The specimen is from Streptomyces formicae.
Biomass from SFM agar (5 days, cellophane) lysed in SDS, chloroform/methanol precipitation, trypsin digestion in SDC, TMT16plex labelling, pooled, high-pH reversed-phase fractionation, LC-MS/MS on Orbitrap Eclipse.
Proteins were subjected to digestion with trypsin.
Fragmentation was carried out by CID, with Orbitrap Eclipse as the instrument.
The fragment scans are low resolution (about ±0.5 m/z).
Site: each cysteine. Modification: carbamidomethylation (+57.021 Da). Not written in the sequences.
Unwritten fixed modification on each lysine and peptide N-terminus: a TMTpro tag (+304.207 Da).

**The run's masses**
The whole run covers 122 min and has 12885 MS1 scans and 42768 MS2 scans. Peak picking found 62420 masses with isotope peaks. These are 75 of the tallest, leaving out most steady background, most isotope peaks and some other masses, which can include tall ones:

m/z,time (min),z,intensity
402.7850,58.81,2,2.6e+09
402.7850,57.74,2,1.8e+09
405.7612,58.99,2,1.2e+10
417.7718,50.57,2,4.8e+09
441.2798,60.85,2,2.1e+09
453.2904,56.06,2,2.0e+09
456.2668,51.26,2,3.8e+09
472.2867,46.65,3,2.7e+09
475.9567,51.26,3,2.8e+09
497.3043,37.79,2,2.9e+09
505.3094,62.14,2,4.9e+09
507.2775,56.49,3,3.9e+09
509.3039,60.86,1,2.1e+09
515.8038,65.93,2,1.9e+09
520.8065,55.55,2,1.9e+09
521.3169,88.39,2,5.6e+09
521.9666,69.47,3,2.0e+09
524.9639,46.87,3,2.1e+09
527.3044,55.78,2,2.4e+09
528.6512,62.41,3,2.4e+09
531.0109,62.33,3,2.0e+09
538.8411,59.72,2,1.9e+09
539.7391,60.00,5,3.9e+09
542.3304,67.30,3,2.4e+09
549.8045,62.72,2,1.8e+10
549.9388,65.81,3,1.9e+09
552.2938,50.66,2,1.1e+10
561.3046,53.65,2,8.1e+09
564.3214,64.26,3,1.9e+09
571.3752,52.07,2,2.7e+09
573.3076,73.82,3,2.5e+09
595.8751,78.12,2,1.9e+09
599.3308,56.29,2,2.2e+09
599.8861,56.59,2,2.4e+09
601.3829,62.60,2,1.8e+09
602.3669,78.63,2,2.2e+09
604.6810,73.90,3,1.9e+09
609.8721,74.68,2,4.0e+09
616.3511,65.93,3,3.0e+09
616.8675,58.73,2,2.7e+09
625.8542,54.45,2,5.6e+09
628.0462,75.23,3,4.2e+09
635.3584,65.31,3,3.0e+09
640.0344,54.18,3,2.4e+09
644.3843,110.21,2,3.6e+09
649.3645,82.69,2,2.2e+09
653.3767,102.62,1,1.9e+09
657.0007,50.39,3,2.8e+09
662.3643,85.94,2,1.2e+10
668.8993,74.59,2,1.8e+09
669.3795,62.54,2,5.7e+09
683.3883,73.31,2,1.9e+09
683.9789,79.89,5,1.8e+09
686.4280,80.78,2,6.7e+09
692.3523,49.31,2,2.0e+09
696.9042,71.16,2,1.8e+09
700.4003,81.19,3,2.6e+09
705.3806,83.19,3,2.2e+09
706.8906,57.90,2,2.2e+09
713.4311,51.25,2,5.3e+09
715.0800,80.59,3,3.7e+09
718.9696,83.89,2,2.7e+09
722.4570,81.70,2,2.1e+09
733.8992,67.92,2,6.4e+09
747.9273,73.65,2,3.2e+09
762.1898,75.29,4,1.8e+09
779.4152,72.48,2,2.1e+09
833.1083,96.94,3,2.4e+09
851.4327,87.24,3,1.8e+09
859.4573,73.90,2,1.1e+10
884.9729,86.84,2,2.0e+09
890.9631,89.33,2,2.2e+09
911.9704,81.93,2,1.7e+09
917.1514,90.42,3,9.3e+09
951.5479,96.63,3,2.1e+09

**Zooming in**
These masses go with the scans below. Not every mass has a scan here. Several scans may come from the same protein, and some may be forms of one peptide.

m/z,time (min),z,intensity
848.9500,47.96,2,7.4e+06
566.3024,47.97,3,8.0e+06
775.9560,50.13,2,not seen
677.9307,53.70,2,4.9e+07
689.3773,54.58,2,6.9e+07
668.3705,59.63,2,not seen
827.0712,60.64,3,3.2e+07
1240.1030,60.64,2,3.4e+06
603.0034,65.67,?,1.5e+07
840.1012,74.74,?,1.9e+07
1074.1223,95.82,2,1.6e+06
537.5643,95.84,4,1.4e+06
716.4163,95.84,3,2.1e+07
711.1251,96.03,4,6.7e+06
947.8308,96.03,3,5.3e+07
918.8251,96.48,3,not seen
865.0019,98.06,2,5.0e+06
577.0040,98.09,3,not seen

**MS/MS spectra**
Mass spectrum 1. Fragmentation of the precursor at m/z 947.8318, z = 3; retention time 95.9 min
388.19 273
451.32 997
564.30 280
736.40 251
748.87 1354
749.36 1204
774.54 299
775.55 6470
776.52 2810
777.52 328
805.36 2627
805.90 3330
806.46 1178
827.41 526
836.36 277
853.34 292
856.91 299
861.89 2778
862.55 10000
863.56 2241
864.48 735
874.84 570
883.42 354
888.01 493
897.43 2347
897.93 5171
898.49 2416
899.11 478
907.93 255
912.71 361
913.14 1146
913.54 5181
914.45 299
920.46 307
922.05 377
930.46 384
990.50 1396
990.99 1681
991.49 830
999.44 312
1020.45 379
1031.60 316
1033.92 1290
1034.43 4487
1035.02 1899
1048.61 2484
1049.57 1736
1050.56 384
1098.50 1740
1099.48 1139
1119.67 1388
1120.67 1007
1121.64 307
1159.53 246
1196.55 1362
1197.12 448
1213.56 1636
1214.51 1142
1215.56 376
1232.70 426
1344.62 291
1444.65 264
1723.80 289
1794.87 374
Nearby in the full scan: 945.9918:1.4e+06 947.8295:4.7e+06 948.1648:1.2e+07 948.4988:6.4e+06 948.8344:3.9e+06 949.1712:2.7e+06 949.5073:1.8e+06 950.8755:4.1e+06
Peptide call: GEDETYVDPDALIAWSPNLK [confident, 99%]
Protein: DUF124 domain-containing protein (KY5_5317, A0A291QFW6)
Fragment annotation: 451.32 = y1+, 564.30 = y2+, 775.55 = y4+, 388.19 = y4++, 862.55 = y5+, 1048.61 = y6+, 1119.67 = y7+, 1232.70 = y8+, 922.05 = y14++, 836.36 = b5+, 999.44 = b6+, 1098.50 = b7+, 1213.56 = b8+, 748.87 = b11++, 805.36 = b12++, 861.89 = b13++, 897.93 = b14++, 990.50 = b15++, 1034.43 = b16++, 1031.60 = y6-NH3+, 913.14 = y14-H2O++, 1196.55 = b19++ or b8-NH3+, 776.52 = y4+ iso1, 863.56 = y5+ iso1, 1049.57 = y6+ iso1, 1099.48 = b7+ iso1, 1120.67 = y7+ iso1, 1214.51 = b8+ iso1

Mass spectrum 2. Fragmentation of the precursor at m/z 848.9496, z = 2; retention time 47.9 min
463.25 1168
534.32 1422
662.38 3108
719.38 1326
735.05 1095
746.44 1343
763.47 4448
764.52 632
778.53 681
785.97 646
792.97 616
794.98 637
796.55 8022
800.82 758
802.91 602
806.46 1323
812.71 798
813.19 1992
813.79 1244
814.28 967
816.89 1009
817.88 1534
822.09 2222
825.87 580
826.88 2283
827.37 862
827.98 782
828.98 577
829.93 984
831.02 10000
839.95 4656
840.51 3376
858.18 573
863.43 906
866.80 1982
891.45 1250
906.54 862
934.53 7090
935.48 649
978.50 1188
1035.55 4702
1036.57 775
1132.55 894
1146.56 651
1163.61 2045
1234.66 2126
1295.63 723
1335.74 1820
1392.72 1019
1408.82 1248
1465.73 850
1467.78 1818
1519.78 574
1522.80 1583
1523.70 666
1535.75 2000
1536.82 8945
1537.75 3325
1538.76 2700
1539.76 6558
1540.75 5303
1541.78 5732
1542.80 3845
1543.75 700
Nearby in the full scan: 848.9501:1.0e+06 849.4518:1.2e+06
Peptide call: GTAQGSGAPTYLNR [confident, 99%]
Protein: Putative serine/threonine protein kinase (KY5_3665, A0A291QB31)
Fragment annotation: 763.47 = y6+, 891.45 = y8+, 978.50 = y9+, 1035.55 = y10+, 1163.61 = y11+, 1234.66 = y12+, 1335.74 = y13+, 463.25 = b2+, 534.32 = b3+, 662.38 = b4+, 719.38 = b5+, 806.46 = b6+, 863.43 = b7+, 934.53 = b8+, 1132.55 = b10+, 1295.63 = b11+, 1408.82 = b12+, 1522.80 = b13+, 746.44 = y6-NH3+, 1146.56 = y11-NH3+, 778.53 = a6+, 906.54 = a8+, 839.95 = p-H2O++, 764.52 = y6+ iso1, 935.48 = b8+ iso1, 1036.57 = y10+ iso1, 1523.70 = b13+ iso1

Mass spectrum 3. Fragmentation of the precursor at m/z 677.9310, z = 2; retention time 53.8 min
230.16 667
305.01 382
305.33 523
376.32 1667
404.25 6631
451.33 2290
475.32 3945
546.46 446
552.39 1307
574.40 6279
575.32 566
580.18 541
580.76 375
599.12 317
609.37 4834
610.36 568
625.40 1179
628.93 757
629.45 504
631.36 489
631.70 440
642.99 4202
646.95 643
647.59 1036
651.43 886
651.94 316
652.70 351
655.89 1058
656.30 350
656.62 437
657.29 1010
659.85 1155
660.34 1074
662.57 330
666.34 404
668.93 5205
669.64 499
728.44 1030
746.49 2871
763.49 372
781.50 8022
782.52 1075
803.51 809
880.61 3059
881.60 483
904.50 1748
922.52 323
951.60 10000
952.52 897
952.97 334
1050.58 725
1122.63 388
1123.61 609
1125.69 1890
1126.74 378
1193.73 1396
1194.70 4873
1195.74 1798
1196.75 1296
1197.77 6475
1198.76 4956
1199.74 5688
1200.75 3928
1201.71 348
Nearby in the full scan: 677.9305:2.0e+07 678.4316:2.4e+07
Peptide call: VAVTAGTK [confident, 99%]
Protein: Quinone oxidoreductase (KY5_4126, A0A291QCE0)
Fragment annotation: 451.33 = y1+, 552.39 = y2+, 609.37 = y3+, 781.50 = y5+, 880.61 = y6+, 951.60 = y7+, 404.25 = b1+, 475.32 = b2+, 574.40 = b3+, 746.49 = b5+, 803.51 = b6+, 904.50 = b7+, 662.57 = y4-H2O+, 763.49 = y5-H2O+, 728.44 = b5-H2O+, 376.32 = a1+, 546.46 = a3+, 668.93 = p-H2O++, 575.32 = b3+ iso1, 610.36 = y3+ iso1, 782.52 = y5+ iso1, 881.60 = y6+ iso1, 952.52 = y7+ iso1

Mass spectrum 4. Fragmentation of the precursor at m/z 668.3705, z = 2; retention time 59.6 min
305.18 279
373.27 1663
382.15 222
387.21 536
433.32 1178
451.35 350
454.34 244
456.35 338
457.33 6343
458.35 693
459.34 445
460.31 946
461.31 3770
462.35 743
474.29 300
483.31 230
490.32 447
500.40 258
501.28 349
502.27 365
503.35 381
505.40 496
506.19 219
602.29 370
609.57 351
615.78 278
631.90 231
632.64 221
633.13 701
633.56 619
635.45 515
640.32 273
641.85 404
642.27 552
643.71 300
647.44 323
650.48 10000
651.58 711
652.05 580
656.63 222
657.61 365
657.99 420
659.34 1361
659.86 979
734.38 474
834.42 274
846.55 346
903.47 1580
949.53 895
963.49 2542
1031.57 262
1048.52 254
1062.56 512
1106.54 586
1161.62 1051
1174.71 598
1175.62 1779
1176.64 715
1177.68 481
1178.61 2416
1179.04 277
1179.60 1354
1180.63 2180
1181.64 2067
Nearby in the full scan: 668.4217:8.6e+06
Peptide call: QGPFGGDVVR [confident, 98%]
Protein: Putative serine/threonine protein kinase (KY5_3665, A0A291QB31)
Fragment annotation: 373.27 = y3+, 602.29 = y6+, 846.55 = y8+, 903.47 = y9+, 433.32 = b1+, 490.32 = b2+, 734.38 = b4+, 963.49 = b7+, 1062.56 = b8+, 1161.62 = b9+, 659.34 = p-H2O++

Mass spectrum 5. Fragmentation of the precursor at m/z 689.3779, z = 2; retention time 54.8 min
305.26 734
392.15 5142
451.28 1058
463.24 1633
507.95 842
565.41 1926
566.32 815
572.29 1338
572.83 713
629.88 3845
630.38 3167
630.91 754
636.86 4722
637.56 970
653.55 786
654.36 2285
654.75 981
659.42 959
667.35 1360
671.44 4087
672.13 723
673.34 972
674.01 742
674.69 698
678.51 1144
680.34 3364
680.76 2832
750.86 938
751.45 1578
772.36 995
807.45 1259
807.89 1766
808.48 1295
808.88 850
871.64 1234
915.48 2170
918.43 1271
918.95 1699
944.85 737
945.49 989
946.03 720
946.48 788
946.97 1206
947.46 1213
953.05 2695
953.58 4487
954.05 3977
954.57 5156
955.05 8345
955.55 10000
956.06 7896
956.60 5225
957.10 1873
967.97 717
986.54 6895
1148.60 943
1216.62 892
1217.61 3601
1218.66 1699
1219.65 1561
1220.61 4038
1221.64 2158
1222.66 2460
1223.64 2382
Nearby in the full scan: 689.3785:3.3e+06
Peptide call: GTPIVVDCGR [fairly confident, 90%]
Protein: DUF124 domain-containing protein (KY5_5317, A0A291QFW6)
Fragment annotation: 392.15 = y3+, 915.48 = y8+, 463.24 = b2+, 673.34 = b4+, 772.36 = b5+, 871.64 = b6+, 986.54 = b7+, 680.34 = p-H2O++

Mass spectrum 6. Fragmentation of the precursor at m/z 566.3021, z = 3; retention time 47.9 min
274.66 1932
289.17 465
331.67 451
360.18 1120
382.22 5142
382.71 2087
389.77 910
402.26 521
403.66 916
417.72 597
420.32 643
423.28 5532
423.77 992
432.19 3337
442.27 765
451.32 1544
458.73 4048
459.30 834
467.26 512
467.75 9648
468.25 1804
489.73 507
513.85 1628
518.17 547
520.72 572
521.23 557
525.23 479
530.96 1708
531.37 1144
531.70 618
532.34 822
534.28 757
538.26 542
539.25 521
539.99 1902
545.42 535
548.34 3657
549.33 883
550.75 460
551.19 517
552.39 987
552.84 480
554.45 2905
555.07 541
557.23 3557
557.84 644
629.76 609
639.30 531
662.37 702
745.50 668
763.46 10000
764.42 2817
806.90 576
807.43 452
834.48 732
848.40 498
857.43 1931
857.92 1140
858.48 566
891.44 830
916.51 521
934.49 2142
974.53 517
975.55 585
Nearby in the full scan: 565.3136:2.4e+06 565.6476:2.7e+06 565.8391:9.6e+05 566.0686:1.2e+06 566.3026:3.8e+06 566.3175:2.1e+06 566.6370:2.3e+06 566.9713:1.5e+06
The same neutral mass as scan 2, in a different charge state and at about the same time. Recurring here: that scan's b3+, b4+, b8+, y6+ and y8+.
Peptide call: GTAQGSGAPTYLNR [confident, 99%]
Protein: Putative serine/threonine protein kinase (KY5_3665, A0A291QB31)
Fragment annotation: 289.17 = y2+, 402.26 = y3+, 763.46 = y6+, 382.22 = y6++, 834.48 = y7+, 417.72 = y7++, 891.44 = y8+, 489.73 = y9++, 534.28 = b3+, 662.37 = b4+, 432.19 = b7++, 934.49 = b8+, 467.75 = b8++, 423.28 = b7-H2O++, 916.51 = b8-H2O+, 458.73 = b8-H2O++, 764.42 = y6+ iso1

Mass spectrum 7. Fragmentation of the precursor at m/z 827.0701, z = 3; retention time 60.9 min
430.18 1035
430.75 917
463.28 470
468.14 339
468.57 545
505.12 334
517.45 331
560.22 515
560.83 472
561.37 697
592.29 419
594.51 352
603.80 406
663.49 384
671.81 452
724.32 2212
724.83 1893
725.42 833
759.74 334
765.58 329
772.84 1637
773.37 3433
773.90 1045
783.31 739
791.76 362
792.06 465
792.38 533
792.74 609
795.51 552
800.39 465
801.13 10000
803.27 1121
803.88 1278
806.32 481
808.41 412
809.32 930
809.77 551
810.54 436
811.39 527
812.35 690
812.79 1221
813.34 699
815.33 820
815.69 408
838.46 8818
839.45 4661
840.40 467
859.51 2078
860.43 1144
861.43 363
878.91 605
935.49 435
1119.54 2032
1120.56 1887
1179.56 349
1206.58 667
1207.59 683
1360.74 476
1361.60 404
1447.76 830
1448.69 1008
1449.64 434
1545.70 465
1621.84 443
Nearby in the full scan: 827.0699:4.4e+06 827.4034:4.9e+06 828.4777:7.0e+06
Peptide call: QGAYNPPPGSSPYPGLECAGR [confident, 99%]
Protein: Quinone oxidoreductase (KY5_4126, A0A291QCE0)
Fragment annotation: 463.28 = y4+, 592.29 = y5+, 430.18 = y8++, 1119.54 = y10+, 560.22 = y10++, 1206.58 = y11+, 603.80 = y11++, 1447.76 = y14+, 724.83 = y14++, 772.84 = y15++, 561.37 = b3+, 838.46 = b5+, 935.49 = b6+, 1360.74 = b11+, 812.79 = y16-H2O++ or y16-NH3++, 859.51 = y8+ or b14++, 839.45 = b5+ iso1, 1361.60 = b11+ iso1

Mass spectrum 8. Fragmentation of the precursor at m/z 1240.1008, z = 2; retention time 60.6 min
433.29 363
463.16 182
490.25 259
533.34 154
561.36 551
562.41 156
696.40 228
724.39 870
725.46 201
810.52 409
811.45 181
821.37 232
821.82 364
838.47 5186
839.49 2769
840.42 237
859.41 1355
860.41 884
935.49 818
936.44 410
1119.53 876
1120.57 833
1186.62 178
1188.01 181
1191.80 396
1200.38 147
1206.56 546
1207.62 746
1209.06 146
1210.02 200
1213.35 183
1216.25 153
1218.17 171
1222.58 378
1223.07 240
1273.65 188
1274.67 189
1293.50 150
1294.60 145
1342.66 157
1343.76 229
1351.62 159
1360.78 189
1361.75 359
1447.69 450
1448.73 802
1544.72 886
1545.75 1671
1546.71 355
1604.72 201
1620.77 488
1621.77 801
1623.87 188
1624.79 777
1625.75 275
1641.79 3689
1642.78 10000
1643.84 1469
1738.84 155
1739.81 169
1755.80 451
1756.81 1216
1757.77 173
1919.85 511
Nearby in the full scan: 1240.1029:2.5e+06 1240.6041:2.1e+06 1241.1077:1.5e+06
Same neutral mass as scan 7, at another charge and at about the same time. The peaks in common include scan 7's b3+, b5+, b6+, b11+, y10+, y11+ and y14+.
Peptide call: QGAYNPPPGSSPYPGLECAGR [confident, 99%]
Protein: Quinone oxidoreductase (KY5_4126, A0A291QCE0)
Fragment annotation: 859.41 = y8+, 1119.53 = y10+, 1206.56 = y11+, 1447.69 = y14+, 1544.72 = y15+, 1641.79 = y16+, 1755.80 = y17+, 433.29 = b1+, 490.25 = b2+, 561.36 = b3+, 724.39 = b4+, 838.47 = b5+, 935.49 = b6+, 1186.62 = b9+, 1273.65 = b10+, 1360.78 = b11+, 1620.77 = b13+, 1624.79 = y16-NH3+, 821.37 = b5-NH3+, 1342.66 = b11-H2O+, 1343.76 = b11-NH3+, 1756.81 = b15-H2O+, 533.34 = a3+, 696.40 = a4+, 810.52 = a5+, 562.41 = b3+ iso1, 725.46 = b4+ iso1, 839.49 = b5+ iso1, 860.41 = y8+ iso1, 936.44 = b6+ iso1, 1274.67 = b10+ iso1, 1625.75 = y16-NH3+ iso1

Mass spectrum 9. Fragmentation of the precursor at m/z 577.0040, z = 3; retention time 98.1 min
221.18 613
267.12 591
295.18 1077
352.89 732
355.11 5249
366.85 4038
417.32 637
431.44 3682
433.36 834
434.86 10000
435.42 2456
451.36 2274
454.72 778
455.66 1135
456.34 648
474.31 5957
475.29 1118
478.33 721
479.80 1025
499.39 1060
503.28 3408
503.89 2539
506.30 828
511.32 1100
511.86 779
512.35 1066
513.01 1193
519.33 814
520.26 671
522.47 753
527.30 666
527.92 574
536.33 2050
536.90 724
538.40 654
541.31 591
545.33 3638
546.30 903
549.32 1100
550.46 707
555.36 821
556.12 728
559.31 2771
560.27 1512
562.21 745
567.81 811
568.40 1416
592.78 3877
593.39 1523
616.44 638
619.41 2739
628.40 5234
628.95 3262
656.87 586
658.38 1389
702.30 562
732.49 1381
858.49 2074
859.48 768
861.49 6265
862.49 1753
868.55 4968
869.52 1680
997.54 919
Peptide call: QWLEPLLAGEIR [confident, 99%]
Protein: Butyryl-CoA dehydrogenase (KY5_1549, A0A291Q503)
Fragment annotation: 417.32 = y3+, 474.31 = y4+, 545.33 = y5+, 658.38 = y6+, 868.55 = y8+, 434.86 = y8++, 997.54 = y9+, 499.39 = y9++, 433.36 = b1+, 619.41 = b2+, 732.49 = b3+, 366.85 = b3++, 861.49 = b4+, 431.44 = b4++, 479.80 = b5++, 536.33 = b6++, 592.78 = b7++, 628.40 = b8++, 656.87 = b9++, 456.34 = y4-H2O+, 475.29 = y4+ iso1, 546.30 = y5+ iso1, 862.49 = b4+ iso1, 869.52 = y8+ iso1

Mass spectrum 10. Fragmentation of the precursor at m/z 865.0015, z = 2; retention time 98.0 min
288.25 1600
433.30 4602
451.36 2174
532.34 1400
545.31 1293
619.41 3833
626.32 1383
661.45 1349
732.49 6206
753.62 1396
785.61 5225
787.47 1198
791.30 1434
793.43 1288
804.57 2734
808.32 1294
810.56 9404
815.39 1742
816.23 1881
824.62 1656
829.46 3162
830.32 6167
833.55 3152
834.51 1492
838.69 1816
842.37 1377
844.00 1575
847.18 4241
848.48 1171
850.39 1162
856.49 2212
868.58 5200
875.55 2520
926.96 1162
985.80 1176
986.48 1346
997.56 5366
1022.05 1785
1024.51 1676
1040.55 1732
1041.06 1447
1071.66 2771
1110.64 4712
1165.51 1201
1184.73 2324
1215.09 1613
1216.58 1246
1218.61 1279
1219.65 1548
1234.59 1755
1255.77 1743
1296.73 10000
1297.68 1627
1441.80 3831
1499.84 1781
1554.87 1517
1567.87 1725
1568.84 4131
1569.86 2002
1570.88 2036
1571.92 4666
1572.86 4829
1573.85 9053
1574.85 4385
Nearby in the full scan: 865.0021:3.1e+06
Same neutral mass as scan 9, at another charge and at about the same time. Recurring here: scan 9's b1+, b2+, b3+, y5+, y8+ and y9+.
Peptide call: QWLEPLLAGEIR [confident, 99%]
Protein: Butyryl-CoA dehydrogenase (KY5_1549, A0A291Q503)
Fragment annotation: 288.25 = y2+, 545.31 = y5+, 868.58 = y8+, 997.56 = y9+, 1110.64 = y10+, 1296.73 = y11+, 433.30 = b1+, 619.41 = b2+, 732.49 = b3+, 1071.66 = b6+, 1184.73 = b7+, 1255.77 = b8+, 1441.80 = b10+, 1554.87 = b11+, 833.55 = a4+, 1297.68 = y11+ iso1

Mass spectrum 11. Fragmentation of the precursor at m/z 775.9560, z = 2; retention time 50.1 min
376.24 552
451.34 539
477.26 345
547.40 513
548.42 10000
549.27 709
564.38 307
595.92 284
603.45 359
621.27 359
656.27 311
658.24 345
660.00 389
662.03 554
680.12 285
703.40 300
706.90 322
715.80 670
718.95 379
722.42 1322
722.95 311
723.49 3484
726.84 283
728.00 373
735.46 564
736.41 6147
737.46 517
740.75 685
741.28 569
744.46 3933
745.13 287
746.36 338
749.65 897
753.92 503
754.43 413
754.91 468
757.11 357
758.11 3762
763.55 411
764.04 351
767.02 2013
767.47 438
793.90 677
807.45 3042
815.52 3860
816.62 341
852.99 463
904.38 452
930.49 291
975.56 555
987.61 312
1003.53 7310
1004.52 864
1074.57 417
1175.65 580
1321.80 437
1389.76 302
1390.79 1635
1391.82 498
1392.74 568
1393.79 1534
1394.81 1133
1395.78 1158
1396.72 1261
Peptide call: ATSGDAPVPK [confident, 99%]
Protein: Putative serine/threonine protein kinase (KY5_3665, A0A291QB31)
Fragment annotation: 451.34 = y1+, 548.42 = y2+, 744.46 = y4+, 815.52 = y5+, 930.49 = y6+, 987.61 = y7+, 1074.57 = y8+, 1175.65 = y9+, 376.24 = b1+, 477.26 = b2+, 564.38 = b3+, 621.27 = b4+, 736.41 = b5+, 807.45 = b6+, 904.38 = b7+, 1003.53 = b8+, 603.45 = b4-H2O+, 975.56 = a8+, 767.02 = p-H2O++, 549.27 = y2+ iso1, 737.46 = b5+ iso1, 816.62 = y5+ iso1, 1004.52 = b8+ iso1

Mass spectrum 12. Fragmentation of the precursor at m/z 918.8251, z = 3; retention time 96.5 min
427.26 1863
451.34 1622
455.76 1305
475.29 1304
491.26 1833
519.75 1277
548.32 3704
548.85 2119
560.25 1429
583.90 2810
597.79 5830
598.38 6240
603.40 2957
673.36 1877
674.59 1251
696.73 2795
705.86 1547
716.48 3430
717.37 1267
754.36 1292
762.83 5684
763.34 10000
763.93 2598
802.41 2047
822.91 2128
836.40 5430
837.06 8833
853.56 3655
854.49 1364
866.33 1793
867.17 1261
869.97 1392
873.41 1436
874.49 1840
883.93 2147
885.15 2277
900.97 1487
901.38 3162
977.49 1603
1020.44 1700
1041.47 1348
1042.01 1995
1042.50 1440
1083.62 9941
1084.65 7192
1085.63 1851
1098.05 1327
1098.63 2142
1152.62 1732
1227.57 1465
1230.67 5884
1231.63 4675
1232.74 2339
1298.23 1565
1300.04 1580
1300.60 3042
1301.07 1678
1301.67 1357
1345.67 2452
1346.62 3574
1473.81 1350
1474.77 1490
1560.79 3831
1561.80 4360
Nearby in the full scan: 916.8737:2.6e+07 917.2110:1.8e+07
Peptide call: AVQLHGAGGVSQDFPLAELWAGAR [confident, 99%]
Protein: Butyryl-CoA dehydrogenase (KY5_1549, A0A291Q503)
Fragment annotation: 560.25 = y5+, 673.36 = y6+, 802.41 = y7+, 873.41 = y8+, 1083.62 = y10+, 1230.67 = y11+, 1345.67 = y12+, 1473.81 = y13+, 1560.79 = y14+, 475.29 = b2+, 603.40 = b3+, 716.48 = b4+, 853.56 = b5+, 427.26 = b5++, 455.76 = b6++, 491.26 = b7++, 519.75 = b8++, 548.32 = b9++, 597.79 = b10++, 705.86 = b12++, 763.34 = b13++, 836.40 = b14++, 885.15 = b15++, 977.49 = b17++, 1042.01 = b18++, 1098.05 = b19++, 717.37 = b4+ iso1, 854.49 = b5+ iso1, 1084.65 = y10+ iso1, 1231.63 = y11+ iso1, 1474.77 = y13+ iso1, 1561.80 = y14+ iso1

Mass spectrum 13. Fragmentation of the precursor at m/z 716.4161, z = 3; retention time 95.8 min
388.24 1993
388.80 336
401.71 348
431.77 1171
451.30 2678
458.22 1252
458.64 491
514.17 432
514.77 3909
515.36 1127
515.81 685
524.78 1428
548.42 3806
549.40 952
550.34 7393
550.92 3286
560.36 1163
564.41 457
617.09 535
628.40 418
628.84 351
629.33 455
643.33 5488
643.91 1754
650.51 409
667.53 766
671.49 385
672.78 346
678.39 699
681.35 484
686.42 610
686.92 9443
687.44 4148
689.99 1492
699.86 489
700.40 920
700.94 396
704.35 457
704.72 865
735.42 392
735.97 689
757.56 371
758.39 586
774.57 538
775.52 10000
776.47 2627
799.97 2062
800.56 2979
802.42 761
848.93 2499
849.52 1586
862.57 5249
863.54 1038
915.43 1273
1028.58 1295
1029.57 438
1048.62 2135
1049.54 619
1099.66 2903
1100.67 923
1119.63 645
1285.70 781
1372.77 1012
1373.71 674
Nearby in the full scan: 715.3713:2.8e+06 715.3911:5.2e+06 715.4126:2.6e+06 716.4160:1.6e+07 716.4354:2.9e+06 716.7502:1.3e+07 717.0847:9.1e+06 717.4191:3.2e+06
Against scan 1, this peptide measures about 694.25 Da lighter. The peaks in common include scan 1's y1+, y2+, y4+, y4++, y5+, y6+ and y7+. Moved by the same mass, divided by the ion's charge: that scan's b12++ to 458.22 (b6++ here), b13++ to 514.77 (b7++ here), b14++ to 550.34 (b8++ here), b15++ to 643.33 (b9++ here), b16++ to 686.92 (b10++ here).
Peptide call: VDPDALIAWSPNLK [confident, 99%]
Protein: DUF124 domain-containing protein (KY5_5317, A0A291QFW6)
Fragment annotation: 451.30 = y1+, 564.41 = y2+, 775.52 = y4+, 388.24 = y4++, 862.57 = y5+, 431.77 = y5++, 1048.62 = y6+, 524.78 = y6++, 1119.63 = y7+, 560.36 = y7++, 617.09 = y8++, 802.42 = b5+, 915.43 = b6+, 458.22 = b6++, 1028.58 = b7+, 514.77 = b7++, 1099.66 = b8+, 550.34 = b8++, 1285.70 = b9+, 643.33 = b9++, 1372.77 = b10+, 686.92 = b10++, 735.42 = b11++, 848.93 = b13++, 700.40 = y10-NH3++ or y10-H2O++, 776.47 = y4+ iso1, 863.54 = y5+ iso1, 1029.57 = b7+ iso1, 1049.54 = y6+ iso1, 1100.67 = b8+ iso1, 1373.71 = b10+ iso1

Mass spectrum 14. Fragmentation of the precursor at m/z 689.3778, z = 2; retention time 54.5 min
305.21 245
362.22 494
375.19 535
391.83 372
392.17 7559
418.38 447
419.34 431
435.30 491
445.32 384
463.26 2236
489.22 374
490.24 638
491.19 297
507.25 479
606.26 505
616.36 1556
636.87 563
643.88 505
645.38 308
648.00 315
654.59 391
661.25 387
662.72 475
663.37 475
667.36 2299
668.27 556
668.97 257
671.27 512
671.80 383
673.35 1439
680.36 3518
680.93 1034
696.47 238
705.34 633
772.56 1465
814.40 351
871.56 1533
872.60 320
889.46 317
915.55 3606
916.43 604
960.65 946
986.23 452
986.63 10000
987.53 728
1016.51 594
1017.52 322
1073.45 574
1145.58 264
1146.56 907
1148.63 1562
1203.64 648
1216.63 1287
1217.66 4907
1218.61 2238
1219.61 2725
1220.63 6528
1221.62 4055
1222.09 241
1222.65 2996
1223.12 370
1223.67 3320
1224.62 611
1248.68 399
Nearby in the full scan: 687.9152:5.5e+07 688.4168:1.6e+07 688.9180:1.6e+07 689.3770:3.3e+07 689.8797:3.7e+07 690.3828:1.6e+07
The same precursor as scan 5 and at about the same time. Shared peaks include scan 5's b2+, b4+, b5+, b6+, b7+, y3+ and y8+.
Peptide call: GTPIVVDCGR [confident, 99%]
Protein: DUF124 domain-containing protein (KY5_5317, A0A291QFW6)
Fragment annotation: 392.17 = y3+, 507.25 = y4+, 606.26 = y5+, 705.34 = y6+, 915.55 = y8+, 1016.51 = y9+, 362.22 = b1+, 463.26 = b2+, 673.35 = b4+, 772.56 = b5+, 871.56 = b6+, 986.63 = b7+, 1146.56 = b8+, 1203.64 = b9+, 375.19 = y3-NH3+, 489.22 = y4-H2O+, 490.24 = y4-NH3+, 445.32 = b2-H2O+, 435.30 = a2+, 645.38 = a4+, 680.36 = p-H2O++, 872.60 = b6+ iso1, 916.43 = y8+ iso1, 987.53 = b7+ iso1, 1017.52 = y9+ iso1

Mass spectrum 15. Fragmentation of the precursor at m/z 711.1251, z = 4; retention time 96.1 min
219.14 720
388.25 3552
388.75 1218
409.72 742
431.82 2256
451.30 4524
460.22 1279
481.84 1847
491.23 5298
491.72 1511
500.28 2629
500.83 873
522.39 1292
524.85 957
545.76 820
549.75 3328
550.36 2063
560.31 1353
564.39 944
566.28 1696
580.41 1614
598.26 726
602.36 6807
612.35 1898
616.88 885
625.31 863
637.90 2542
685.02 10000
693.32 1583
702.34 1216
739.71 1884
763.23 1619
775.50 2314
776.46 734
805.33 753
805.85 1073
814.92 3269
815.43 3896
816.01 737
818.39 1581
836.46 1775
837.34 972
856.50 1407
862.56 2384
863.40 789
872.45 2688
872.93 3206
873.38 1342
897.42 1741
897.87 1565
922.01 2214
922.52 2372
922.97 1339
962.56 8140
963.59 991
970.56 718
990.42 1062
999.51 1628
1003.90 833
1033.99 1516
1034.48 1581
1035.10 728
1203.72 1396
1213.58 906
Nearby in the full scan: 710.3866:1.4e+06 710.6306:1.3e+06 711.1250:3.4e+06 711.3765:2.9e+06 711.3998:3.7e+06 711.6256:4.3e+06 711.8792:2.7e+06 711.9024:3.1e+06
Same neutral mass as scan 1, at another charge and at about the same time. The peaks in common include scan 1's b15++, b16++, y1+, y2+, y4+, y4++, y5+ and y14++.
Peptide call: GEDETYVDPDALIAWSPNLK [confident, 99%]
Protein: DUF124 domain-containing protein (KY5_5317, A0A291QFW6)
Fragment annotation: 451.30 = y1+, 564.39 = y2+, 775.50 = y4+, 388.25 = y4++, 862.56 = y5+, 431.82 = y5++, 524.85 = y6++, 560.31 = y7++, 616.88 = y8++, 815.43 = y12++, 872.93 = y13++, 922.01 = y14++, 491.23 = b2+, 836.46 = b5+, 999.51 = b6+, 549.75 = b7++, 1213.58 = b8+, 805.33 = b12++, 897.42 = b14++, 990.42 = b15++, 1034.48 = b16++, 818.39 = b5-H2O+, 776.46 = y4+ iso1, 837.34 = b5+ iso1, 863.40 = y5+ iso1

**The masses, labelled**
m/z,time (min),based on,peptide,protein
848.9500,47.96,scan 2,GTAQGSGAPTYLNR,Putative serine/threonine protein kinase (A0A291QB31)
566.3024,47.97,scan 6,GTAQGSGAPTYLNR,Putative serine/threonine protein kinase (A0A291QB31)
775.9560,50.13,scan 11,ATSGDAPVPK,Putative serine/threonine protein kinase (A0A291QB31)
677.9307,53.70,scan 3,VAVTAGTK,Quinone oxidoreductase (A0A291QCE0)
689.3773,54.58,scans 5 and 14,GTPIVVDCGR,DUF124 domain-containing protein (A0A291QFW6)
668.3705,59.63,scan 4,QGPFGGDVVR,Putative serine/threonine protein kinase (A0A291QB31)
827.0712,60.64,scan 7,QGAYNPPPGSSPYPGLECAGR,Quinone oxidoreductase (A0A291QCE0)
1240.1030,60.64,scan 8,QGAYNPPPGSSPYPGLECAGR,Quinone oxidoreductase (A0A291QCE0)
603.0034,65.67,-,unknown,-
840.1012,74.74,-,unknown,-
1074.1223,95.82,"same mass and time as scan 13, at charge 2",VDPDALIAWSPNLK,DUF124 domain-containing protein (A0A291QFW6)
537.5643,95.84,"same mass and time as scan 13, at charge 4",VDPDALIAWSPNLK,DUF124 domain-containing protein (A0A291QFW6)
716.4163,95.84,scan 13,VDPDALIAWSPNLK,DUF124 domain-containing protein (A0A291QFW6)
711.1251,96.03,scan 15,GEDETYVDPDALIAWSPNLK,DUF124 domain-containing protein (A0A291QFW6)
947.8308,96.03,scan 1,GEDETYVDPDALIAWSPNLK,DUF124 domain-containing protein (A0A291QFW6)
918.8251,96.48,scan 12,AVQLHGAGGVSQDFPLAELWAGAR,Butyryl-CoA dehydrogenase (A0A291Q503)
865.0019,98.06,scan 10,QWLEPLLAGEIR,Butyryl-CoA dehydrogenase (A0A291Q503)
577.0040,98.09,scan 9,QWLEPLLAGEIR,Butyryl-CoA dehydrogenase (A0A291Q503)

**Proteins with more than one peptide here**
- Scans 1, 5, 13, 14 and 15: 3 peptides of DUF124 domain-containing protein (KY5_5317, A0A291QFW6). These scans cover residues 151-180 of its 227 residues.
- Scans 2, 4, 6 and 11: 3 peptides of Putative serine/threonine protein kinase (KY5_3665, A0A291QB31). These scans cover residues 501-510, 531-540 and 603-616 of its 619 residues.
- Scans 3, 7 and 8: 2 peptides of Quinone oxidoreductase (KY5_4126, A0A291QCE0). These scans cover residues 48-68 and 167-174 of its 325 residues.
- Scans 9, 10 and 12: 2 peptides of Butyryl-CoA dehydrogenase (KY5_1549, A0A291Q503). These scans cover residues 127-138 and 362-385 of its 410 residues.